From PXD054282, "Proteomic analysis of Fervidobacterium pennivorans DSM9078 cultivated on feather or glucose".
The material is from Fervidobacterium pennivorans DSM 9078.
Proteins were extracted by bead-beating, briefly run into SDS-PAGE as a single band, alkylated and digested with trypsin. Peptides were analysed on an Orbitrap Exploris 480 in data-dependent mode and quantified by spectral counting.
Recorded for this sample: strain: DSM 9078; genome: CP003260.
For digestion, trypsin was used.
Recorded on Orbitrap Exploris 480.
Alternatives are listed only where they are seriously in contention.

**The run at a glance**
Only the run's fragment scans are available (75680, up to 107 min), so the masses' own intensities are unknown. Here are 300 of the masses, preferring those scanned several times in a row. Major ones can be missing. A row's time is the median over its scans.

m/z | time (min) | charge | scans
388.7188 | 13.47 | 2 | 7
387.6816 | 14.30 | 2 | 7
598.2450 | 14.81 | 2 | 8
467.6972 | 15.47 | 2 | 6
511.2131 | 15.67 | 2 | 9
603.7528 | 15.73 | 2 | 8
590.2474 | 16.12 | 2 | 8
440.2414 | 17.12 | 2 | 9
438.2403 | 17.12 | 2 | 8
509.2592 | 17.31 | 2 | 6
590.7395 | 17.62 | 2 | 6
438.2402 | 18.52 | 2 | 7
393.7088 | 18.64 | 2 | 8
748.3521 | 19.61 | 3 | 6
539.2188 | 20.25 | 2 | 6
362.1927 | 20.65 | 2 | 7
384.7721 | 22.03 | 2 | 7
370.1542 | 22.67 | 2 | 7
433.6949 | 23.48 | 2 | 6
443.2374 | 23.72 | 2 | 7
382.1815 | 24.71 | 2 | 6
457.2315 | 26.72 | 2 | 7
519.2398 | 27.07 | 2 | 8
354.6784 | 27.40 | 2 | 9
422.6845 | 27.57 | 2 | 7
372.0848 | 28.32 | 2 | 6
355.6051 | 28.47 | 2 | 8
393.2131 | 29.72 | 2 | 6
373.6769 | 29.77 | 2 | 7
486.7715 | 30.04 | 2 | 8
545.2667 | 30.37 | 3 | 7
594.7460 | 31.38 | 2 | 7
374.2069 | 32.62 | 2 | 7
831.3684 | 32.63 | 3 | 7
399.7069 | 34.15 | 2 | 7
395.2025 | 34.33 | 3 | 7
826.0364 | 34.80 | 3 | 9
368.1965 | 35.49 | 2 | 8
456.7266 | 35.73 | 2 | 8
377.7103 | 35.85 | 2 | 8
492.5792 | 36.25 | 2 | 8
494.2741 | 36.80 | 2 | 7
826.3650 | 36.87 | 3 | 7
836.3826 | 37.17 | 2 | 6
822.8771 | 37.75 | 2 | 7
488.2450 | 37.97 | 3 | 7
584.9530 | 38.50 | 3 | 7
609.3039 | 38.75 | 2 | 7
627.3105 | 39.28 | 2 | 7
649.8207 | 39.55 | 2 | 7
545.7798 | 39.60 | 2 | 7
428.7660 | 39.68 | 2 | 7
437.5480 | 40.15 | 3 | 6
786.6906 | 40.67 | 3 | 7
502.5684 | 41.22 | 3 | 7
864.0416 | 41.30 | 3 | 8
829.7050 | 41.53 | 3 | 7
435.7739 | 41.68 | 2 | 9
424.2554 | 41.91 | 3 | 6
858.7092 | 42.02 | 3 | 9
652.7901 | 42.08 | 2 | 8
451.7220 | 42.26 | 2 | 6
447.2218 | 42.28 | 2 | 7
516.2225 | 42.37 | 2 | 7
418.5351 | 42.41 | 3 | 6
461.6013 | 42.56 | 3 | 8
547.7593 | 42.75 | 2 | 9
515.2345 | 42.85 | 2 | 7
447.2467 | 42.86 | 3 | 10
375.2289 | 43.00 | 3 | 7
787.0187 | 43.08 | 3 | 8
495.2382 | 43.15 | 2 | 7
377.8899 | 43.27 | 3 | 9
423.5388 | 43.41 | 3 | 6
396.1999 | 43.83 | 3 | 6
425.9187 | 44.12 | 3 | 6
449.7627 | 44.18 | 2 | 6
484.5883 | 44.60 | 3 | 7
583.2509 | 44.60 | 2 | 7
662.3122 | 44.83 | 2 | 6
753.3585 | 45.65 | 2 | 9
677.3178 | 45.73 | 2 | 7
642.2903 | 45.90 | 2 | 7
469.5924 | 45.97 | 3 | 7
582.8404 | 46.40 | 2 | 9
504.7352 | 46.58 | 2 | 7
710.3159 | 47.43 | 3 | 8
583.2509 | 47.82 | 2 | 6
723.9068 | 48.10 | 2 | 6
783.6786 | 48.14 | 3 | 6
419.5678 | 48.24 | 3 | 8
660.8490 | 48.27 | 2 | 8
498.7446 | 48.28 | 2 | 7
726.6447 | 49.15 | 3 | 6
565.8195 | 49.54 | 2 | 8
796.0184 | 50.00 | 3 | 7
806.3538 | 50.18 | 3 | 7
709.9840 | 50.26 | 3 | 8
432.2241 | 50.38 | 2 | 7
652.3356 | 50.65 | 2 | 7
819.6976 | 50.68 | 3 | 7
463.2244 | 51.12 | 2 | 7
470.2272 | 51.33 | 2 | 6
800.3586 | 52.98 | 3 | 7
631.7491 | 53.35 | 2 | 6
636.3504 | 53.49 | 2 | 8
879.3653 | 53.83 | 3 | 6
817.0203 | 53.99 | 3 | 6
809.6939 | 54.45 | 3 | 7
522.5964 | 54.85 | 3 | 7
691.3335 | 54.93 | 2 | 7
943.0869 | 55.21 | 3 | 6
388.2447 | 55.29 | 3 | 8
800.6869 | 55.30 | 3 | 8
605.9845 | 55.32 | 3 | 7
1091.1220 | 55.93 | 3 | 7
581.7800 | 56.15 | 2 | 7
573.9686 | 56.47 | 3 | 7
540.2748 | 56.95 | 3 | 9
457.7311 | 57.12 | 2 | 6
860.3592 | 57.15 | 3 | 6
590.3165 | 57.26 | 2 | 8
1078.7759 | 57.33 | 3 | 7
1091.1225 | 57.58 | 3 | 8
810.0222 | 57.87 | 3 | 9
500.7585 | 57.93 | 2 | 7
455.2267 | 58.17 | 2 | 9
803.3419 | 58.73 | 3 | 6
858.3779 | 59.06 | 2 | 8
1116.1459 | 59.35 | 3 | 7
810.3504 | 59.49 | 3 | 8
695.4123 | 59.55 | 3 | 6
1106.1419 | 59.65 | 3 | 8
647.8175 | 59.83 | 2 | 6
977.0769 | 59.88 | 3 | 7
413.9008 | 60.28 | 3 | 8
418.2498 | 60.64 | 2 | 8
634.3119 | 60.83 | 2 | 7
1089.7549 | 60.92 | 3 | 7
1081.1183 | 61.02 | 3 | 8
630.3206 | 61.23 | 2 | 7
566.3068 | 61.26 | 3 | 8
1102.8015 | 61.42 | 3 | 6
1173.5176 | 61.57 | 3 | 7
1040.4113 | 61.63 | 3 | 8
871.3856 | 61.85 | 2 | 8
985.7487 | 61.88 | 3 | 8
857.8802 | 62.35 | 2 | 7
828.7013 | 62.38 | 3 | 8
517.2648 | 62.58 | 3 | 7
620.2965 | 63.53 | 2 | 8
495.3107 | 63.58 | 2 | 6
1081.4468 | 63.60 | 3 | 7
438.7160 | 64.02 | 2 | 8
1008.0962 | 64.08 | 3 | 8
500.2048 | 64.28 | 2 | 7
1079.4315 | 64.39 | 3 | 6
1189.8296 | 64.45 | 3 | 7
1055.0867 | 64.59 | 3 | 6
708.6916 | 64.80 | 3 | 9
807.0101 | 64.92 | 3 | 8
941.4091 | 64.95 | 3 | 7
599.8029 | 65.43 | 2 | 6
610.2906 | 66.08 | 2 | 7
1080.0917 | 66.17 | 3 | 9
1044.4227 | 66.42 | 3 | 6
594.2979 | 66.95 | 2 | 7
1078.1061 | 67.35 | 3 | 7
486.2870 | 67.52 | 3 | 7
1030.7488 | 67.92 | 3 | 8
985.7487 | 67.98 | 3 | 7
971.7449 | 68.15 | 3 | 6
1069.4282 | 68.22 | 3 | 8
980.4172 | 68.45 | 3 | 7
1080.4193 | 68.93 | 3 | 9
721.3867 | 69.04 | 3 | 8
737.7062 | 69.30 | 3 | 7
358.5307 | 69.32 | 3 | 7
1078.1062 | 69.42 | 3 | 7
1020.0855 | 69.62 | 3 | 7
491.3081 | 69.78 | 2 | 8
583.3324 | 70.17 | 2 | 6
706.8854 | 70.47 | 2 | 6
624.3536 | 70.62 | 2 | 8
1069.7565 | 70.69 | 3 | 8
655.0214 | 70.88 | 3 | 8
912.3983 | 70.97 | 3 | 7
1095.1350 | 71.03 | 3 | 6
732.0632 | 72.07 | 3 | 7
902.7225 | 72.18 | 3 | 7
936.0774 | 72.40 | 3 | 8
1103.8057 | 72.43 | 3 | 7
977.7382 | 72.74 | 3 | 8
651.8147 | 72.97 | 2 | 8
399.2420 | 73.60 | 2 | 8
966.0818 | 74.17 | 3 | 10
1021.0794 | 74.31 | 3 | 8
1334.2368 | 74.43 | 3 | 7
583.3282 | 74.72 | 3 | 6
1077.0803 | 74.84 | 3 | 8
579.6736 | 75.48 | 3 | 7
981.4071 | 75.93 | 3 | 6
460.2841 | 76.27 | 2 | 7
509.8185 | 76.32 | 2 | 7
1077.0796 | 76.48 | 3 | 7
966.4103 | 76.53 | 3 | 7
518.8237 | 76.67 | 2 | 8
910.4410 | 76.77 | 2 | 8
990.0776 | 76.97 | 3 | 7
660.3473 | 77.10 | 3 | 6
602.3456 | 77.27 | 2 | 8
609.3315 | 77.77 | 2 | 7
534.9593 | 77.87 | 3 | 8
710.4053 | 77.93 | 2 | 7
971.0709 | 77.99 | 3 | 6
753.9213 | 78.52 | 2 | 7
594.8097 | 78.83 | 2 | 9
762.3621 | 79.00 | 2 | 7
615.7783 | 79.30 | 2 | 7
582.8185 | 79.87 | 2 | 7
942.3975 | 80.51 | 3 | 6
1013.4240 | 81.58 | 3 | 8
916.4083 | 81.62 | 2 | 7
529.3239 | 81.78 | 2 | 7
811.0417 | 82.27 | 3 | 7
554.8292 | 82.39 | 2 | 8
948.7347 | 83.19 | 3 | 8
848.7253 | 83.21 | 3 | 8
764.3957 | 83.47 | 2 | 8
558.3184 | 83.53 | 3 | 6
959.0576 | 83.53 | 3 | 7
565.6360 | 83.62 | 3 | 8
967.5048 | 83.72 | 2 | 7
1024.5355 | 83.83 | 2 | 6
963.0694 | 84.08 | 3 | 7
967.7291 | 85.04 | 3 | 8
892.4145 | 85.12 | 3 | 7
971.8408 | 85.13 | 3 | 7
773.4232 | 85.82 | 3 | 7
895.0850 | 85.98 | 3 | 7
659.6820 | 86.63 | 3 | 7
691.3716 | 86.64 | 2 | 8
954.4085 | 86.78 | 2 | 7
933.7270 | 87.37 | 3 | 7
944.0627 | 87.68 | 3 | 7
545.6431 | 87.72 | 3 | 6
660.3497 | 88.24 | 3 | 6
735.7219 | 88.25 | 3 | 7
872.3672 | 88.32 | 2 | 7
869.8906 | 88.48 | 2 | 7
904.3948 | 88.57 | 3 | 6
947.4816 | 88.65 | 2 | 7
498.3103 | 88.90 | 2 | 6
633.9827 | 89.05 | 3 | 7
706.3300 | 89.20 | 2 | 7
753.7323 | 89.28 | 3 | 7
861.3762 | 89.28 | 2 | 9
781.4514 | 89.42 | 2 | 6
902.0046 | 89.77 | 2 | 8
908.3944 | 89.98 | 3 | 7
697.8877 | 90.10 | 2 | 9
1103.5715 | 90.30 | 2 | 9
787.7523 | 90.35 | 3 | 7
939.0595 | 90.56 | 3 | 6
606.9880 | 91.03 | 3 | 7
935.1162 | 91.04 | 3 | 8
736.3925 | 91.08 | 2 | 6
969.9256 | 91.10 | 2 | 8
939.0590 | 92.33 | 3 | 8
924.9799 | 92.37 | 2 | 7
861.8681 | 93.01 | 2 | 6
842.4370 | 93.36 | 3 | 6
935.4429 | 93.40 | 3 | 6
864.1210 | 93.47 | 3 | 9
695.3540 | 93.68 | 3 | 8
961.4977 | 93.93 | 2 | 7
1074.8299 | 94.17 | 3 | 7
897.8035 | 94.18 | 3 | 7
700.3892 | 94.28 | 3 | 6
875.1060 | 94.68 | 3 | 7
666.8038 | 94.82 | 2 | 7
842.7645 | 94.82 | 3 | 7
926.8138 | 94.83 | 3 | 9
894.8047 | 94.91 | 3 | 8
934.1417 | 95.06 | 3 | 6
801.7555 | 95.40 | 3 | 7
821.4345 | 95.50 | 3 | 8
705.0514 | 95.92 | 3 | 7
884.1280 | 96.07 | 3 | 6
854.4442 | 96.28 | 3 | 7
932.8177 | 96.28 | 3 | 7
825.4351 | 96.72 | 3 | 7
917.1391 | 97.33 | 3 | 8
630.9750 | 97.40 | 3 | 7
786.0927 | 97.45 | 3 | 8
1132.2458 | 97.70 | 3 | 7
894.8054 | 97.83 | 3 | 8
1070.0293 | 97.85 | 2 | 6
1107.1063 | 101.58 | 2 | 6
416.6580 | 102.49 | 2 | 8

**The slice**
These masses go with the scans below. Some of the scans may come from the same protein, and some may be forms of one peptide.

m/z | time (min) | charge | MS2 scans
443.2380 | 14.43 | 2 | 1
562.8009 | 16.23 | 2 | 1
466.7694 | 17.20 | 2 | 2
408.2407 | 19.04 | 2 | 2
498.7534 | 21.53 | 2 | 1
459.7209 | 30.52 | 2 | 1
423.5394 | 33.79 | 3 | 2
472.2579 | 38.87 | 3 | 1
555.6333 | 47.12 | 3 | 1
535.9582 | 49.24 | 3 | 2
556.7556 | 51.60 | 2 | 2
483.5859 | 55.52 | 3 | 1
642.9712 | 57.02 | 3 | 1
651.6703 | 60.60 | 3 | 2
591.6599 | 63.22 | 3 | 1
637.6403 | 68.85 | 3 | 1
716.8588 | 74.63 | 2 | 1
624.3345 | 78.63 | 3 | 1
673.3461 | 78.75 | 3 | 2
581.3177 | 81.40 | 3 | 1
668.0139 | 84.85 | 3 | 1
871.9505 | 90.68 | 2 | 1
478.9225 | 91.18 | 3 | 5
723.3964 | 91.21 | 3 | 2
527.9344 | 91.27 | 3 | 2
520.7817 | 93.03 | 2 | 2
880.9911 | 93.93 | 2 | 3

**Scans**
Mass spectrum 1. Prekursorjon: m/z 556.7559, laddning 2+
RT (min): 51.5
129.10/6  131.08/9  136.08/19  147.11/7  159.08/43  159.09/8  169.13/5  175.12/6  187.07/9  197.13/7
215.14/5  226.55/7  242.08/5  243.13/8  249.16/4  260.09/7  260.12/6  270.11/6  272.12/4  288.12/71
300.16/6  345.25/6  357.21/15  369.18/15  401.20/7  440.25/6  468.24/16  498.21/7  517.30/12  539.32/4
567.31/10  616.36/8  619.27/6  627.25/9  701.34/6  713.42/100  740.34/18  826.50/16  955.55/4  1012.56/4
Ions assigned: 175.12 [y1 +R], 498.21 [y3 +YC(cam)], 627.25 [y4 +E], 740.34 [y5 +L], 260.09 [b3 +DGS], 242.08 [b3-H2O], 468.24 [b5-H2O], 136.08 [imm Y]
Peptide: DGSILEYC(cam)R 99%
From: Oxidoreductase (Ferpe_1732, H9UE42)
Another precursor seems to contribute: TGELPVGDVVK (2+, m/z 557.31): 147.11 [y1], 159.08 [b2], 288.12 [b3], 345.25 [y3], 401.20 [b4], 517.30 [y5], 616.36 [y6], 713.42 [y7], 826.50 [y8], 955.55 [y9], 1012.56 [y10]

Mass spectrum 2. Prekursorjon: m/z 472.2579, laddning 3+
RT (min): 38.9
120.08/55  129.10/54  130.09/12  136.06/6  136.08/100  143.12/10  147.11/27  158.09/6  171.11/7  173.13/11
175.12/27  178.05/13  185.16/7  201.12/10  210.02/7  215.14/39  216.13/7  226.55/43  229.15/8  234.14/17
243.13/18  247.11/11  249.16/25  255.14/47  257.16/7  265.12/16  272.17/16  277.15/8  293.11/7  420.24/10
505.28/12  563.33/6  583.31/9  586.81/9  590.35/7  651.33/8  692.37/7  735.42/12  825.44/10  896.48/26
Ions assigned: 147.11 [y1 +K], 234.14 [y2 +S], 420.24 [y4 +SV], 583.31 [y5 +Y], 825.44 [y7 +NK], 896.48 [y8 +A], 505.28 [y9²⁺ +L], 586.81 [y10²⁺ +Y], 651.33 [y11²⁺ +E], 243.13 [b2 +LE], 129.10 [y1-H2O], 130.09 [y1-NH3], 216.13 [y2-H2O], 215.14 [a2], 249.16 [int. YL-CO], 277.15 [int. YL], 136.08 [imm Y]
Peptide: LEYLANKYSVSK 99%
From: Oxidoreductase (Ferpe_1732, H9UE42)

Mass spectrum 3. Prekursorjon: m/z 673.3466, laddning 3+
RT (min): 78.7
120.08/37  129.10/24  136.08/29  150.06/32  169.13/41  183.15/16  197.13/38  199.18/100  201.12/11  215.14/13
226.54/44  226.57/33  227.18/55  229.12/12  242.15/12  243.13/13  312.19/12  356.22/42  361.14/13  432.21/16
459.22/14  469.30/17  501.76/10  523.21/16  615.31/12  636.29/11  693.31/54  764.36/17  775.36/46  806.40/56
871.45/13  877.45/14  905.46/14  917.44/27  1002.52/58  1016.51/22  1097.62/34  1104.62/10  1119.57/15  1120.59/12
Ions assigned: 523.21 [y4], 636.29 [y5 +L], 693.31 [y6 +G], 806.40 [y7 +I], 905.46 [y8 +V], 1002.52 [y9 +P], 501.76 [y9²⁺], 917.44 [b8], 459.22 [b8²⁺], 1016.51 [b9 +V]
Peptide: M(ox)KLGNELDVPVIGLGC(cam)MR 90%
From: Oxidoreductase (Ferpe_1732, H9UE42)

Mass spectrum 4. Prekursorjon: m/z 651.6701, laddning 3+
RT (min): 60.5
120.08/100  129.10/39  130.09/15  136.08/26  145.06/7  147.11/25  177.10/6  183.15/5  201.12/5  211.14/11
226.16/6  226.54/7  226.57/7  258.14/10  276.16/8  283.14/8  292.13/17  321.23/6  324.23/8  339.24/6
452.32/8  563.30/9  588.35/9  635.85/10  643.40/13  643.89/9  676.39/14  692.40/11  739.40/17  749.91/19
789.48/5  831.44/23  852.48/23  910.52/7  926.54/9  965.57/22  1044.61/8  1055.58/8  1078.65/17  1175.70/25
Ions assigned: 147.11 [y1 +K], 276.16 [y2 +E], 563.30 [y5 +TSV], 676.39 [y6 +I], 926.54 [y8 +HI], 1055.58 [y9 +E], 635.85 [y11²⁺ +SK], 692.40 [y12²⁺ +L], 749.91 [y13²⁺ +D], 831.44 [y14²⁺ +Y], 145.06 [b2 +SG], 292.13 [b3 +F], 129.10 [y1-H2O], 130.09 [y1-NH3], 258.14 [y2-H2O], 201.12 [int. LS], 120.08 [imm F], 136.08 [imm Y]
Peptide: SGFYDLSKEHIITSVEK 99%
From: Oxidoreductase (Ferpe_1732, H9UE42)

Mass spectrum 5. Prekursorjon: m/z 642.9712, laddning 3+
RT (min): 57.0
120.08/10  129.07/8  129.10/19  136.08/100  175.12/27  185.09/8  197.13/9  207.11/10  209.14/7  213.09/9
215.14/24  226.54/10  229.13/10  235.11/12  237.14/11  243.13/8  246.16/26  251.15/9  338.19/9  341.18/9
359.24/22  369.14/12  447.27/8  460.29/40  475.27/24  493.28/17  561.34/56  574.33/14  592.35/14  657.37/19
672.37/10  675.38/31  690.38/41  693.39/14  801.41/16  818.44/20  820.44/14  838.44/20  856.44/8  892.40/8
Ions assigned: 175.12 [y1 +R], 235.11 [b2 +AY], 207.11 [a2], 120.08 [imm F], 136.08 [imm Y]
Peptide: AYILSM(ox)SQDGFGTDHIR 60%; or anything else 40%
From: CBM20 domain-containing protein (Ferpe_1782, H9UE92), if the peptide is right

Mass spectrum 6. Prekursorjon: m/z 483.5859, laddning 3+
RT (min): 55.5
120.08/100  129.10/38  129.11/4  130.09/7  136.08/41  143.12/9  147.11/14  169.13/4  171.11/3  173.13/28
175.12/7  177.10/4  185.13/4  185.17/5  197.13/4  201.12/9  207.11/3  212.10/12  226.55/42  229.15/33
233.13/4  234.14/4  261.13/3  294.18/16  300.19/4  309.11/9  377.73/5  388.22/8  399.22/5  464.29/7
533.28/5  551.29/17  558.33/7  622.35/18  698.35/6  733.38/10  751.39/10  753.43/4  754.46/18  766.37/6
Ions assigned: 147.11 [y1 +K], 294.18 [y2 +F], 464.29 [y4 +GI], 622.35 [y6 +GT], 751.39 [y7 +E], 388.22 [b4], 551.29 [b5 +Y], 698.35 [b6 +F], 129.10 [y1-H2O], 130.09 [y1-NH3], 733.38 [y7-H2O], 533.28 [b5-H2O], 143.12 [int. GI-CO], 171.11 [int. GI], 120.08 [imm F], 136.08 [imm Y]
Peptide: KSTAYFEGTGIFK 99%
From: CBM20 domain-containing protein (Ferpe_1782, H9UE92)

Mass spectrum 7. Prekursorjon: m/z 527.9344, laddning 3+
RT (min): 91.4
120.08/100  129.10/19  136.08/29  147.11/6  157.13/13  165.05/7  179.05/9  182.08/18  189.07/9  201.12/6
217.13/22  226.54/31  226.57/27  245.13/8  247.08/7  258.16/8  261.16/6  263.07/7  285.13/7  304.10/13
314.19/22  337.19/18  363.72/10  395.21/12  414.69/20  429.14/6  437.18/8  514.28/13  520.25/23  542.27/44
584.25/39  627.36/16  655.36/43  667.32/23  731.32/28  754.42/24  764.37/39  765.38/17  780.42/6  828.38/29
Ions assigned: 437.18 [y3 +DRM(ox)], 584.25 [y4 +F], 731.32 [y5 +F], 828.38 [y6 +P], 414.69 [y6²⁺], 395.21 [b4], 542.27 [b5 +F], 655.36 [b6 +I], 754.42 [b7 +V], 258.16 [y2-CH4SO], 520.25 [y4-CH4SO], 667.32 [y5-CH4SO], 514.28 [a5], 627.36 [a6], 217.13 [int. PF-CO], 245.13 [int. PF], 261.16 [int. FI], 285.13 [int. HF], 120.08 [imm F]
Peptide: SGLHFIVPFFDRM(ox) 99%
From: Membrane protease subunit, stomatin/prohibitin (Ferpe_0943, H9UC10)

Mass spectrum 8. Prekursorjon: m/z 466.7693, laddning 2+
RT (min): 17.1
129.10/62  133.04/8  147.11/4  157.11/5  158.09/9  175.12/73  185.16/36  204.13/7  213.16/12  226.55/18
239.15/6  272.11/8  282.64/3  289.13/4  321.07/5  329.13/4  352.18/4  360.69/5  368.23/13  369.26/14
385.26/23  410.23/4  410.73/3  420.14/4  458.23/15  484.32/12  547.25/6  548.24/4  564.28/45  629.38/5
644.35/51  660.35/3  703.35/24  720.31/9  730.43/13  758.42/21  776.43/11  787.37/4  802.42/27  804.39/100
Ions assigned: 175.12 [y1 +R], 564.28 [y4 +PYE], 282.64 [y4²⁺], 360.69 [y5²⁺ +R], 410.23 [y6²⁺ +V], 213.16 [b2 +IV], 369.26 [b3 +R], 629.38 [b5 +PY], 758.42 [b6 +E], 157.11 [y1-H2O], 158.09 [y1-NH3], 547.25 [y4-NH3], 703.35 [y5-NH3], 352.18 [y5-NH3²⁺], 802.42 [y6-NH3], 185.16 [a2], 730.43 [a6]
Peptide: IVRPYER 80%; or anything else 20%
From: Membrane protease subunit, stomatin/prohibitin (Ferpe_0943, H9UC10), if the peptide is right

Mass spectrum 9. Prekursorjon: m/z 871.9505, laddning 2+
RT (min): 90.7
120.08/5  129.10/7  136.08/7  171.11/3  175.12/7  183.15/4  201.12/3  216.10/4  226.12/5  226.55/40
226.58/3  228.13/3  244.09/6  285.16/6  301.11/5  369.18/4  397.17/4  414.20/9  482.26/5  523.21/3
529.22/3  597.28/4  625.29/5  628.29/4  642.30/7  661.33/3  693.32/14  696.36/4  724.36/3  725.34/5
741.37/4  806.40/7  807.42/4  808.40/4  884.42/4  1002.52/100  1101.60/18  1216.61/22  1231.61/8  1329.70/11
Relative to scan 3, the neutral mass is about 275.13 Da lighter. Shared peaks include that scan's y4, y6, y7 and y9. Shifted by that mass: scan 3's b8 to 642.30 (b6 here), b9 to 741.37 (b7 here).
Ions assigned: 175.12 [y1 +R], 523.21 [y4 +GC(cam)M], 693.32 [y6 +GL], 806.40 [y7 +I], 1002.52 [y9 +PV], 1101.60 [y10 +V], 1216.61 [y11 +D], 1329.70 [y12 +L], 171.11 [b2 +LG], 285.16 [b3 +N], 414.20 [b4 +E], 642.30 [b6 +LD], 741.37 [b7 +V], 397.17 [b4-NH3], 625.29 [b6-NH3], 724.36 [b7-NH3], 216.10 [int. NE-CO], 228.13 [int. GLG], 244.09 [int. NE], 301.11 [int. GNE]
Peptide: LGNELDVPVIGLGC(cam)MR 99%
From: Oxidoreductase (Ferpe_1732, H9UE42)

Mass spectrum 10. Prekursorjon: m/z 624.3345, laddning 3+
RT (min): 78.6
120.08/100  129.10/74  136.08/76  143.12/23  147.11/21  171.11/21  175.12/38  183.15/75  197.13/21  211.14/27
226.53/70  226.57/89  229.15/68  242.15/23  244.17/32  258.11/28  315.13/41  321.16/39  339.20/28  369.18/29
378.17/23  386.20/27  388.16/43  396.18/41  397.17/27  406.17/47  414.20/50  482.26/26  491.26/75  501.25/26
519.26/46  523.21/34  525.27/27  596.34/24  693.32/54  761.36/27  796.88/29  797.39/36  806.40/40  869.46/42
Compared with scan 9, this peptide measures about 128.10 Da heavier. Recurring here: scan 9's y1, y4, y6 and y7.
Ions assigned: 175.12 [y1 +R], 523.21 [y4 +GC(cam)M], 693.32 [y6 +GL], 806.40 [y7 +I], 525.27 [b5-NH3]
Peptide: KLGNELDVPVIGLGC(cam)MR 90%
From: Oxidoreductase (Ferpe_1732, H9UE42)

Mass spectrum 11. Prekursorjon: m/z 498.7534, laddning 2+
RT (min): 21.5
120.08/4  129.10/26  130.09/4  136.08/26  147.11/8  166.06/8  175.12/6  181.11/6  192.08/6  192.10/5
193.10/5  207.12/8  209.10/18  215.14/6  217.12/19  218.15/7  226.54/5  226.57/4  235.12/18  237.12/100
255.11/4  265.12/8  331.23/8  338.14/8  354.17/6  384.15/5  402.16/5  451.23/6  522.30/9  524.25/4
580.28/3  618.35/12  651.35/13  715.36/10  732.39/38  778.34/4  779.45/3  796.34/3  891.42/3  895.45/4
Ions assigned: 147.11 [y1 +K], 218.15 [y2 +A], 331.23 [y3 +L], 618.35 [y6 +GTE], 732.39 [y7 +N], 895.45 [y8 +Y], 265.12 [b2 +TY], 129.10 [y1-H2O], 130.09 [y1-NH3], 715.36 [y7-NH3], 237.12 [a2], 402.16 [int. NGTE], 136.08 [imm Y]
Peptide: TYNGTELAK 99%
From: CBM20 domain-containing protein (Ferpe_1782, H9UE92)

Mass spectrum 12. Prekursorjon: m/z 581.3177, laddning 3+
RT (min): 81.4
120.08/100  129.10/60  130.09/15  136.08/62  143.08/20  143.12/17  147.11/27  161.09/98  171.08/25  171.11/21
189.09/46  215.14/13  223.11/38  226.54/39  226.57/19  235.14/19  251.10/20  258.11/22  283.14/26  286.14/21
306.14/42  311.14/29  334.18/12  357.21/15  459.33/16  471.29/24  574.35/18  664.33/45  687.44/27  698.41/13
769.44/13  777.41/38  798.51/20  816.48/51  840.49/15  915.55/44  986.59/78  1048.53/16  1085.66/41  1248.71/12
Ions assigned: 147.11 [y1 +K], 459.33 [y4 +KLA], 574.35 [y5 +D], 687.44 [y6 +L], 816.48 [y7 +E], 915.55 [y8 +V], 986.59 [y9 +A], 1085.66 [y10 +V], 1248.71 [y11 +Y], 189.09 [b2 +TS], 129.10 [y1-H2O], 130.09 [y1-NH3], 171.08 [b2-H2O], 258.11 [b3-H2O], 161.09 [a2], 283.14 [int. FY-CO], 306.14 [int. SAF], 311.14 [int. FY], 334.18 [int. YVA], 357.21 [int. LDK], 120.08 [imm F], 136.08 [imm Y]
Peptide: TSSAFYVAVELDKLAK 99%
From: CBM20 domain-containing protein (Ferpe_1782, H9UE92)
Another precursor seems to contribute: LGDVLGMGLMR (2+, m/z 581.31): 171.11 [b2], 286.14 [b3], 664.33 [y6], 777.41 [y7], 1048.53 [y10]

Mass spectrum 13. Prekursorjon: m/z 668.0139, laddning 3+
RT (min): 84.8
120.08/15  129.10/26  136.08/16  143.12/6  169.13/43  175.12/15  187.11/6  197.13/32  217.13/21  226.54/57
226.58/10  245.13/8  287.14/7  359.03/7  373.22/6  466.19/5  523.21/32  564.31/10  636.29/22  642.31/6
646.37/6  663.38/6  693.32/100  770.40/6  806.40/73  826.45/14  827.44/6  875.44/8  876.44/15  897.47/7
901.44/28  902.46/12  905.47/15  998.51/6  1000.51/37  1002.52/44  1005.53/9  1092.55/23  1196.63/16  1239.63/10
Compared with scan 3, the neutral mass is about 16.00 Da lighter. Shared peaks include that scan's y4, y5, y6, y7, y8 and y9. Moved by the same mass: that scan's b8 to 901.44, b9 to 1000.51.
Ions assigned: 175.12 [y1 +R], 466.19 [y3 +C(cam)M], 523.21 [y4 +G], 636.29 [y5 +L], 693.32 [y6 +G], 806.40 [y7 +I], 905.47 [y8 +V], 1002.52 [y9 +P], 373.22 [b3 +MKL], 901.44 [b8], 1000.51 [b9 +V], 1196.63 [b11 +PV], 169.13 [int. VP-CO], 197.13 [int. VP]
Peptide: MKLGNELDVPVIGLGC(cam)MR 99%
From: Oxidoreductase (Ferpe_1732, H9UE42)

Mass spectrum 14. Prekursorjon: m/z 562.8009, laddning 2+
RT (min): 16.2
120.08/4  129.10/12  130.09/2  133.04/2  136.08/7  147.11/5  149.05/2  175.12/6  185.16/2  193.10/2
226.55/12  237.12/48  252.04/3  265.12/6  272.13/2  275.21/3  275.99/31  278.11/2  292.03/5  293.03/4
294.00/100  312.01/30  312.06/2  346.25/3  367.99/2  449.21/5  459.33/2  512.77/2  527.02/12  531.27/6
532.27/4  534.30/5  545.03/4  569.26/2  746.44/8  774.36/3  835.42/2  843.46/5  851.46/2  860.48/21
Against scan 11, the neutral mass is about 128.09 Da heavier. Shared peaks include that scan's b2 and y1. Shifted by that mass: that scan's y2 to 346.25 (y3 here), y3 to 459.33 (y4 here), y6 to 746.44 (y7 here), y7 to 860.48 (y8 here).
Ions assigned: 147.11 [y1 +K], 275.21 [y2 +K], 346.25 [y3 +A], 459.33 [y4 +L], 746.44 [y7 +GTE], 860.48 [y8 +N], 265.12 [b2 +TY], 129.10 [y1-H2O], 130.09 [y1-NH3], 843.46 [y8-NH3], 237.12 [a2], 136.08 [imm Y]
Peptide: TYNGTELAKK 99%
From: CBM20 domain-containing protein (Ferpe_1782, H9UE92)

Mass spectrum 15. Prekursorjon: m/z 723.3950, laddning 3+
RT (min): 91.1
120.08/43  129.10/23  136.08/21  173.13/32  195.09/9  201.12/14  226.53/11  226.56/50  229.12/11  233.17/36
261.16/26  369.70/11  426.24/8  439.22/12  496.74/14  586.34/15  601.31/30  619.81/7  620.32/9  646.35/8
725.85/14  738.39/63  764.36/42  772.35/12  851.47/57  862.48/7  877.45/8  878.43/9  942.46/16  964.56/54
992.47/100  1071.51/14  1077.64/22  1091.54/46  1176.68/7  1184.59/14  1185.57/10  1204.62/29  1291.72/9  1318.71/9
Ions assigned: 738.39 [y6], 369.70 [y6²⁺], 851.47 [y7 +L], 426.24 [y7²⁺], 964.56 [y8 +L], 1077.64 [y9 +L], 764.36 [b6], 877.45 [b7 +I], 439.22 [b7²⁺], 992.47 [b8 +D], 496.74 [b8²⁺], 1091.54 [b9 +V], 1204.62 [b10 +L], 862.48 [b14²⁺], 201.12 [int. LD-CO], 229.12 [int. LD], 136.08 [imm Y]
Peptide: RLDTDYIDVLLLHRPDTL 90%
From: Oxidoreductase (Ferpe_1732, H9UE42)

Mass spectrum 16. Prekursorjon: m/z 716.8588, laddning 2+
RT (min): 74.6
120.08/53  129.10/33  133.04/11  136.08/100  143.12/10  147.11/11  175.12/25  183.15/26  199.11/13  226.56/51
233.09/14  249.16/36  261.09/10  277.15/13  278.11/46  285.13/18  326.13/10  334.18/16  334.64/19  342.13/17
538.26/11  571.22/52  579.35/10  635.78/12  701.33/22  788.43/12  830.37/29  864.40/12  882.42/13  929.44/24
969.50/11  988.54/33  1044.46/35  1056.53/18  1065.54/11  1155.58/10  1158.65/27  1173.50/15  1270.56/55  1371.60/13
Ions assigned: 147.11 [y1 +K], 579.35 [y5], 969.50 [y8 +NFE], 1056.53 [y9 +S], 278.11 [b2 +YN], 129.10 [y1-H2O], 261.09 [b2-NH3], 120.08 [imm F], 136.08 [imm Y]
Peptide: YNVSNFEFATIK 90%
From: Membrane protease subunit, stomatin/prohibitin (Ferpe_0943, H9UC10)

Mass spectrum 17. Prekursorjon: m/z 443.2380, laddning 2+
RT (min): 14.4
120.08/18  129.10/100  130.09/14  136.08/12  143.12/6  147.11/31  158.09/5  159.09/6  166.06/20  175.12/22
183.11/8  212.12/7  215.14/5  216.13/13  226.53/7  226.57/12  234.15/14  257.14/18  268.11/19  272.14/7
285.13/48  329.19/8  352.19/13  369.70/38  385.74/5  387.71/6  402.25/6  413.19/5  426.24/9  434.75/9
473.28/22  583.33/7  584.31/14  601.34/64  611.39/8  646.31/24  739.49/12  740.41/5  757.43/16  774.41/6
Ions assigned: 175.12 [y1 +R], 402.25 [y3 +IN], 473.28 [y4 +A], 601.34 [y5 +Q], 369.70 [y6²⁺ +H], 285.13 [b2 +FH], 413.19 [b3 +Q], 158.09 [y1-NH3], 272.14 [y2-NH3], 584.31 [y5-NH3], 257.14 [a2], 120.08 [imm F]
Peptide: FHQAINR 99%
From: Oxidoreductase (Ferpe_1732, H9UE42)

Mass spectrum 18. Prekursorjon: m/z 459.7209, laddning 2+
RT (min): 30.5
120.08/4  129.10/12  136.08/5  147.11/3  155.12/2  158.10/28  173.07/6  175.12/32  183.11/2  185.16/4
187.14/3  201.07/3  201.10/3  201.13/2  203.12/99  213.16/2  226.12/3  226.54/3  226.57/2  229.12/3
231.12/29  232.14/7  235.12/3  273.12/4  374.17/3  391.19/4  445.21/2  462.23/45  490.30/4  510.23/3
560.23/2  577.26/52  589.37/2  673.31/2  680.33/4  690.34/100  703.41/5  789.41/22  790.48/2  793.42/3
Ions assigned: none made
Peptide: unassigned

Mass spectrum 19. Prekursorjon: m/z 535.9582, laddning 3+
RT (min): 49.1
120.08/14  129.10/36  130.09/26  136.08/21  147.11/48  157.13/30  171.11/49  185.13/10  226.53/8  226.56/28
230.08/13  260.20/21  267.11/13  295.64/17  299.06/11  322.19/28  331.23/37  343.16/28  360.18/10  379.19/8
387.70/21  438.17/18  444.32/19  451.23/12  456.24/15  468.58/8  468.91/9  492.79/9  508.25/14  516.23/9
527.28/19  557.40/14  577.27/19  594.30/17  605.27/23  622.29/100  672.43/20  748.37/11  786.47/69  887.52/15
Ions assigned: 147.11 [y1 +K], 260.20 [y2 +I], 331.23 [y3 +A], 444.32 [y4 +I], 557.40 [y5 +L], 672.43 [y6 +D], 786.47 [y7 +N], 887.52 [y8 +T], 492.79 [y9²⁺ +P], 185.13 [b2 +AI], 322.19 [b3 +H], 451.23 [b4 +E], 508.25 [b5 +G], 622.29 [b6 +N], 360.18 [b7²⁺ +P], 129.10 [y1-H2O], 130.09 [y1-NH3], 605.27 [b6-NH3], 516.23 [b10-H2O²⁺], 157.13 [a2], 594.30 [a6], 230.08 [int. ND], 267.11 [int. HE], 343.16 [int. NDL], 438.17 [int. HEGN], 456.24 [int. NDLI]
Peptide: AIHEGNPTNDLIAIK 99%
From: Membrane protease subunit, stomatin/prohibitin (Ferpe_0943, H9UC10)

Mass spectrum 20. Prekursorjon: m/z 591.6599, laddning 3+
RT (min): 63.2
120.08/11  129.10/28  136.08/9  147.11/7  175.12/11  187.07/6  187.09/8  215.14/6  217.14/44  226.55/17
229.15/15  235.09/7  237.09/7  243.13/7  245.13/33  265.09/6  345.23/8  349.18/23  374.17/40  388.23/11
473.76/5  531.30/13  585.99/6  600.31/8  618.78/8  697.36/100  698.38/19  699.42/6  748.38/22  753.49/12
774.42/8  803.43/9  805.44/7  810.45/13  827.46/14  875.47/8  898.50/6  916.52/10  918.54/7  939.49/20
Ions assigned: 175.12 [y1 +R], 345.23 [y3 +GI], 531.30 [y4 +W], 774.42 [y6 +DK], 875.47 [y7 +T], 473.76 [y8²⁺ +A], 827.46 [b7], 898.50 [b8 +A], 810.45 [b7-NH3], 585.99 [precursor-NH3³⁺]
Peptide: LRTVLDEATDKWGIR 90%
From: Membrane protease subunit, stomatin/prohibitin (Ferpe_0943, H9UC10)
Another precursor seems to contribute: MLEIPPDVGGR (2+, m/z 592.31): 245.13 [b2], 374.17 [b3], 388.23 [y4], 600.31 [y6], 697.36 [y7], 939.49 [y9]

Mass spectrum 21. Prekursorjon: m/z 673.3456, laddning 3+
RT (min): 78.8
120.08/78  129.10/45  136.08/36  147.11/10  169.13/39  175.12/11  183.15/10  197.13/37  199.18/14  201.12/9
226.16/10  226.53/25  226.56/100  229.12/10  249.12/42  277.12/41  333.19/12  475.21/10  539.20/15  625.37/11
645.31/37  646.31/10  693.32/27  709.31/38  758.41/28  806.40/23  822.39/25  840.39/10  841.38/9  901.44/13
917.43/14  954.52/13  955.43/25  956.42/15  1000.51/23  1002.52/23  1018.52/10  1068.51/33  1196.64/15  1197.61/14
Against scan 13, this peptide measures about 16.00 Da heavier. Recurring here: that scan's b8, b9, b11 and y1. Shifted by that mass: scan 13's y4 to 539.20, y6 to 709.31, y7 to 822.39, y9 to 1018.52.
Ions assigned: 175.12 [y1 +R], 539.20 [y4 +GC(cam)M(ox)], 709.31 [y6 +GL], 822.39 [y7 +I], 1018.52 [y9 +PV], 901.44 [b8], 1000.51 [b9 +V], 1196.64 [b11 +PV], 475.21 [y4-CH4SO], 645.31 [y6-CH4SO]
Peptide: MKLGNELDVPVIGLGC(cam)M(ox)R 90%
From: Oxidoreductase (Ferpe_1732, H9UE42)

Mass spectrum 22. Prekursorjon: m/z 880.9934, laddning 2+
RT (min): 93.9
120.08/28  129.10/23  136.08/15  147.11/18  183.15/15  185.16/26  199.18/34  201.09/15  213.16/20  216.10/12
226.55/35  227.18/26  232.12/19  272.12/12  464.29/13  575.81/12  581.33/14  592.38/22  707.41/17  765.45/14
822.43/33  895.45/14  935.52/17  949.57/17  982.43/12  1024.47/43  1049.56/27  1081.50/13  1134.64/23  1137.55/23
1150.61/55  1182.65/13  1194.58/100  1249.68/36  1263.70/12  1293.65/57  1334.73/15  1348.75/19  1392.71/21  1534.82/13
Ions assigned: 147.11 [y1 +K], 581.33 [y5], 765.45 [y7 +AI], 949.57 [y9 +AL], 1134.64 [y11 +GQ], 1263.70 [y12 +E], 1334.73 [y13 +A], 1534.82 [y15 +AE], 227.18 [b2 +LI], 129.10 [y1-H2O], 1049.56 [b11-H2O], 199.18 [a2], 272.12 [int. AEA], 120.08 [imm F]
Peptide: LIAEAEGQALAITSVFK 99%
From: Membrane protease subunit, stomatin/prohibitin (Ferpe_0943, H9UC10)
Another precursor seems to contribute: VLLDAHMDEIGVVVTNIDDKGFLK (3+, m/z 881.13): 213.16 [b2], 464.29 [y4], 592.38 [y5], 707.41 [y6], 822.43 [y7], 935.52 [y8], 1024.47 [b9], 1150.61 [y10], 1194.58 [b11], 1249.68 [y11], 1293.65 [b12], 1348.75 [y12], 1392.71 [b13]

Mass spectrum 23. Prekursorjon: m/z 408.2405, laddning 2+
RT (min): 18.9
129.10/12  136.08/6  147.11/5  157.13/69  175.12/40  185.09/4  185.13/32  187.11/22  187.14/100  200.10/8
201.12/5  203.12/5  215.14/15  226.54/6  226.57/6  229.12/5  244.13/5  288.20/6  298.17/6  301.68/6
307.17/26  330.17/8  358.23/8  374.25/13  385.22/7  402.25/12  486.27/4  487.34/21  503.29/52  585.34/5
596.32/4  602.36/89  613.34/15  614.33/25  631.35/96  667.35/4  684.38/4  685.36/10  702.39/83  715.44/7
Ions assigned: 175.12 [y1 +R], 288.20 [y2 +L], 402.25 [y3 +N], 503.29 [y4 +T], 631.35 [y5 +Q], 702.39 [y6 +A], 185.13 [b2 +LA], 385.22 [y3-NH3], 486.27 [y4-NH3], 613.34 [y5-H2O], 614.33 [y5-NH3], 307.17 [y5-H2O²⁺], 684.38 [y6-H2O], 685.36 [y6-NH3], 157.13 [a2], 200.10 [int. AQ]
Peptide: LAQTNLR 99%
From: Membrane protease subunit, stomatin/prohibitin (Ferpe_0943, H9UC10)
Another precursor seems to contribute: TLDIAKR (2+, m/z 408.75): 215.14 [b2], 330.17 [b3], 374.25 [y3], 487.34 [y4], 602.36 [y5], 715.44 [y6]

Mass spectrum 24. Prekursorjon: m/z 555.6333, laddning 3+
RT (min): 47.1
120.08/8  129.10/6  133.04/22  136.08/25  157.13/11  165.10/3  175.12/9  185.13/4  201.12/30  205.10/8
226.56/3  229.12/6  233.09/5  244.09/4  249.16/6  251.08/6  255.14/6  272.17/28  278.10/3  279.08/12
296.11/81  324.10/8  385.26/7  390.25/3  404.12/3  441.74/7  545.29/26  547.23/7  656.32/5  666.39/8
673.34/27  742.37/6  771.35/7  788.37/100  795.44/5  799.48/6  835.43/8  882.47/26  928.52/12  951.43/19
Ions assigned: 129.10 [y1-H2O], 249.16 [a2], 136.08 [imm Y]
Peptide: YLETLKEVANGQATK 60%; or anything else 40%
From: Membrane protease subunit, stomatin/prohibitin (Ferpe_0943, H9UC10), if the peptide is right

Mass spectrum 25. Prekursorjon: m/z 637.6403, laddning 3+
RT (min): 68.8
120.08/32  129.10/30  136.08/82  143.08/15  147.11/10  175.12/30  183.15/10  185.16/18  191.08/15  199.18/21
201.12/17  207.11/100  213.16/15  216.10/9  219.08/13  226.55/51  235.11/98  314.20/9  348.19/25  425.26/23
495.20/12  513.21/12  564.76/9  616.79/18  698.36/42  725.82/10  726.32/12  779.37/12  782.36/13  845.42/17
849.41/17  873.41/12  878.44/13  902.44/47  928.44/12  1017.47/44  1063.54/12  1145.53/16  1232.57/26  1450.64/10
Ions assigned: 175.12 [y1 +R], 425.26 [y3 +HI], 698.36 [y6 +GTD], 845.42 [y7 +F], 902.44 [y8 +G], 1017.47 [y9 +D], 1145.53 [y10 +Q], 1232.57 [y11 +S], 616.79 [y11²⁺], 1450.64 [y13 +SM], 725.82 [y13²⁺], 782.36 [y14²⁺ +L], 235.11 [b2 +AY], 348.19 [b3 +I], 564.76 [y10-NH3²⁺], 207.11 [a2], 191.08 [int. SM-CO], 201.12 [int. LS], 216.10 [int. SQ], 219.08 [int. SM], 314.20 [int. ILS], 120.08 [imm F], 136.08 [imm Y], 726.32 [y13²⁺ M+1]
Peptide: AYILSMSQDGFGTDHIR 99%
From: CBM20 domain-containing protein (Ferpe_1782, H9UE92)

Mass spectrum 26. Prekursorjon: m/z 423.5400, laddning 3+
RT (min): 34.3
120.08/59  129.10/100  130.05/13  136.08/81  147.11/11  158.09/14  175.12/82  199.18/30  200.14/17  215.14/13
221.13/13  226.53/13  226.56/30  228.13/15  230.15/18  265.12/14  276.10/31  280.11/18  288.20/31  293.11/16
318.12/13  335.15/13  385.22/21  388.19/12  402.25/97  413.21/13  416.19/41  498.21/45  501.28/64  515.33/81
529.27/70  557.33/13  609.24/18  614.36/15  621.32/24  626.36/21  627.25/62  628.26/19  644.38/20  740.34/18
Relative to scan 1, this peptide measures about 156.10 Da heavier. The peaks in common include scan 1's y1, y3, y4 and y5. Moved by the same mass: that scan's b3 to 416.19 (b4 here).
Ions assigned: 175.12 [y1 +R], 335.15 [y2 +C(cam)], 498.21 [y3 +Y], 627.25 [y4 +E], 740.34 [y5 +L], 416.19 [b4], 529.27 [b5 +I], 158.09 [y1-NH3], 318.12 [y2-NH3], 609.24 [y4-H2O], 388.19 [a4], 501.28 [a5], 136.08 [imm Y]
Peptide: RDGSILEYC(cam)R 99%
From: Oxidoreductase (Ferpe_1732, H9UE42)

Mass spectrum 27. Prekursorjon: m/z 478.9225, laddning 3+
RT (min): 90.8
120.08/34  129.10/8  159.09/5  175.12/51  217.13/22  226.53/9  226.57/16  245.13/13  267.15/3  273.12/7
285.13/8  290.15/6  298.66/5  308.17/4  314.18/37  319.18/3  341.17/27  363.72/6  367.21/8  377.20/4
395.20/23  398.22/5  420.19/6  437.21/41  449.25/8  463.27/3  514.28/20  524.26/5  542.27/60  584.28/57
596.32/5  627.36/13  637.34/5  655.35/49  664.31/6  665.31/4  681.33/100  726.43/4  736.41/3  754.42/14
Compared with scan 7, this peptide measures about 147.04 Da lighter. Shared peaks include scan 7's b4, b5, b6 and b7. Moved by the same mass, divided by the ion's charge: that scan's y3 to 290.15 (y2 here), y4 to 437.21 (y3 here), y5 to 584.28 (y4 here), y6 to 681.33 (y5 here), y6²⁺ to 341.17 (y5²⁺ here).
Ions assigned: 175.12 [y1 +R], 290.15 [y2 +D], 437.21 [y3 +F], 584.28 [y4 +F], 681.33 [y5 +P], 341.17 [y5²⁺], 395.20 [b4], 542.27 [b5 +F], 655.35 [b6 +I], 754.42 [b7 +V], 273.12 [y2-NH3], 420.19 [y3-NH3], 664.31 [y5-NH3], 377.20 [b4-H2O], 524.26 [b5-H2O], 637.34 [b6-H2O], 319.18 [b6-H2O²⁺], 736.41 [b7-H2O], 367.21 [a4], 514.28 [a5], 627.36 [a6], 726.43 [a7], 217.13 [int. PF-CO], 245.13 [int. PF], 285.13 [int. HF], 308.17 [int. GLH], 398.22 [int. LHF], 120.08 [imm F]
Peptide: SGLHFIVPFFDR 99%
From: Membrane protease subunit, stomatin/prohibitin (Ferpe_0943, H9UC10)

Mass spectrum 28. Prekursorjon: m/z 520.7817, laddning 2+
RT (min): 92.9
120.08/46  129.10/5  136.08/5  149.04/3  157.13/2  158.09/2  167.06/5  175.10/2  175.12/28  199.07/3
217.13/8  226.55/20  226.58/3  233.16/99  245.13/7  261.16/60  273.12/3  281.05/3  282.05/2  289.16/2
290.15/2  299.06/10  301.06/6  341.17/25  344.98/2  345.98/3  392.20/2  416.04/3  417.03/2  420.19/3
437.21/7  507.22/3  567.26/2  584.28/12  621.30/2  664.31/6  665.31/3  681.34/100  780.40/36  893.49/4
Relative to scan 27, this peptide measures about 394.20 Da lighter. The peaks in common include that scan's y1, y2, y3, y4, y5 and y5²⁺. Moved by the same mass: scan 27's b6 to 261.16 (b2 here).
Ions assigned: 175.12 [y1 +R], 290.15 [y2 +D], 437.21 [y3 +F], 584.28 [y4 +F], 681.34 [y5 +P], 341.17 [y5²⁺], 780.40 [y6 +V], 893.49 [y7 +I], 261.16 [b2 +FI], 158.09 [y1-NH3], 273.12 [y2-NH3], 420.19 [y3-NH3], 567.26 [y4-NH3], 664.31 [y5-NH3], 233.16 [a2], 217.13 [int. PF-CO], 245.13 [int. PF], 392.20 [int. PFF], 507.22 [int. PFFD], 120.08 [imm F]
Peptide: FIVPFFDR 99%
From: Membrane protease subunit, stomatin/prohibitin (Ferpe_0943, H9UC10)

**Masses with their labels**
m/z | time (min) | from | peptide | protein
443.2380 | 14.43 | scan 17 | FHQAINR | Oxidoreductase (H9UE42)
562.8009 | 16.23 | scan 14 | TYNGTELAKK | CBM20 domain-containing protein (H9UE92)
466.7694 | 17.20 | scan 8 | IVRPYER (uncertain) | Membrane protease subunit, stomatin/prohibitin (H9UC10), if the peptide is right
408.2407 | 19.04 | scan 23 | LAQTNLR | Membrane protease subunit, stomatin/prohibitin (H9UC10)
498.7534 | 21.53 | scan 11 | TYNGTELAK | CBM20 domain-containing protein (H9UE92)
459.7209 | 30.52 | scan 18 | no label | -
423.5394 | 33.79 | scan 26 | RDGSILEYC(cam)R | Oxidoreductase (H9UE42)
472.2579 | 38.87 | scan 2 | LEYLANKYSVSK | Oxidoreductase (H9UE42)
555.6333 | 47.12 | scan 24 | YLETLKEVANGQATK (uncertain) | Membrane protease subunit, stomatin/prohibitin (H9UC10), if the peptide is right
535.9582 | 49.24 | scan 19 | AIHEGNPTNDLIAIK | Membrane protease subunit, stomatin/prohibitin (H9UC10)
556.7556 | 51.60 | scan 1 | DGSILEYC(cam)R | Oxidoreductase (H9UE42)
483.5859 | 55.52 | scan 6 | KSTAYFEGTGIFK | CBM20 domain-containing protein (H9UE92)
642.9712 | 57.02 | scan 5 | AYILSM(ox)SQDGFGTDHIR (uncertain) | CBM20 domain-containing protein (H9UE92), if the peptide is right
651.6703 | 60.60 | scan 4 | SGFYDLSKEHIITSVEK | Oxidoreductase (H9UE42)
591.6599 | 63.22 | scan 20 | LRTVLDEATDKWGIR | Membrane protease subunit, stomatin/prohibitin (H9UC10)
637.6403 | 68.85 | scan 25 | AYILSMSQDGFGTDHIR | CBM20 domain-containing protein (H9UE92)
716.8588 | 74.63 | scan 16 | YNVSNFEFATIK | Membrane protease subunit, stomatin/prohibitin (H9UC10)
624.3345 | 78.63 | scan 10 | KLGNELDVPVIGLGC(cam)MR | Oxidoreductase (H9UE42)
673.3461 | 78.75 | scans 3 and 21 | M(ox)KLGNELDVPVIGLGC(cam)MR | Oxidoreductase (H9UE42)
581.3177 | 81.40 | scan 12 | TSSAFYVAVELDKLAK | CBM20 domain-containing protein (H9UE92)
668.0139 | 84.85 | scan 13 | MKLGNELDVPVIGLGC(cam)MR | Oxidoreductase (H9UE42)
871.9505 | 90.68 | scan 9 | LGNELDVPVIGLGC(cam)MR | Oxidoreductase (H9UE42)
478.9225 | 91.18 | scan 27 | SGLHFIVPFFDR | Membrane protease subunit, stomatin/prohibitin (H9UC10)
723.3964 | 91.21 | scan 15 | RLDTDYIDVLLLHRPDTL | Oxidoreductase (H9UE42)
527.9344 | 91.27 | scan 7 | SGLHFIVPFFDRM(ox) | Membrane protease subunit, stomatin/prohibitin (H9UC10)
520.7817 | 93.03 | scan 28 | FIVPFFDR | Membrane protease subunit, stomatin/prohibitin (H9UC10)
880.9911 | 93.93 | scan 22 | LIAEAEGQALAITSVFK | Membrane protease subunit, stomatin/prohibitin (H9UC10)

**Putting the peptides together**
- Scans 1, 2, 3, 4, 9, 10, 13, 15, 17, 21 and 26: 9 peptides of Oxidoreductase (Ferpe_1732, H9UE42). These scans cover residues 4-21, 84-100, 104-121, 189-204 and 242-253 of its 308 residues.
- Scans 6, 11, 12, 14 and 25: 5 peptides of CBM20 domain-containing protein (Ferpe_1782, H9UE92). These scans cover residues 276-288, 295-310, 335-344 and 590-606 of its 664 residues. Scan 5 may belong here too.
- Scans 7, 16, 19, 20, 22, 23, 27 and 28: 8 peptides of Membrane protease subunit, stomatin/prohibitin (Ferpe_0943, H9UC10). These scans cover residues 43-55, 98-116, 138-152 and 228-259 of its 312 residues. Scans 8 and 24 may belong here too.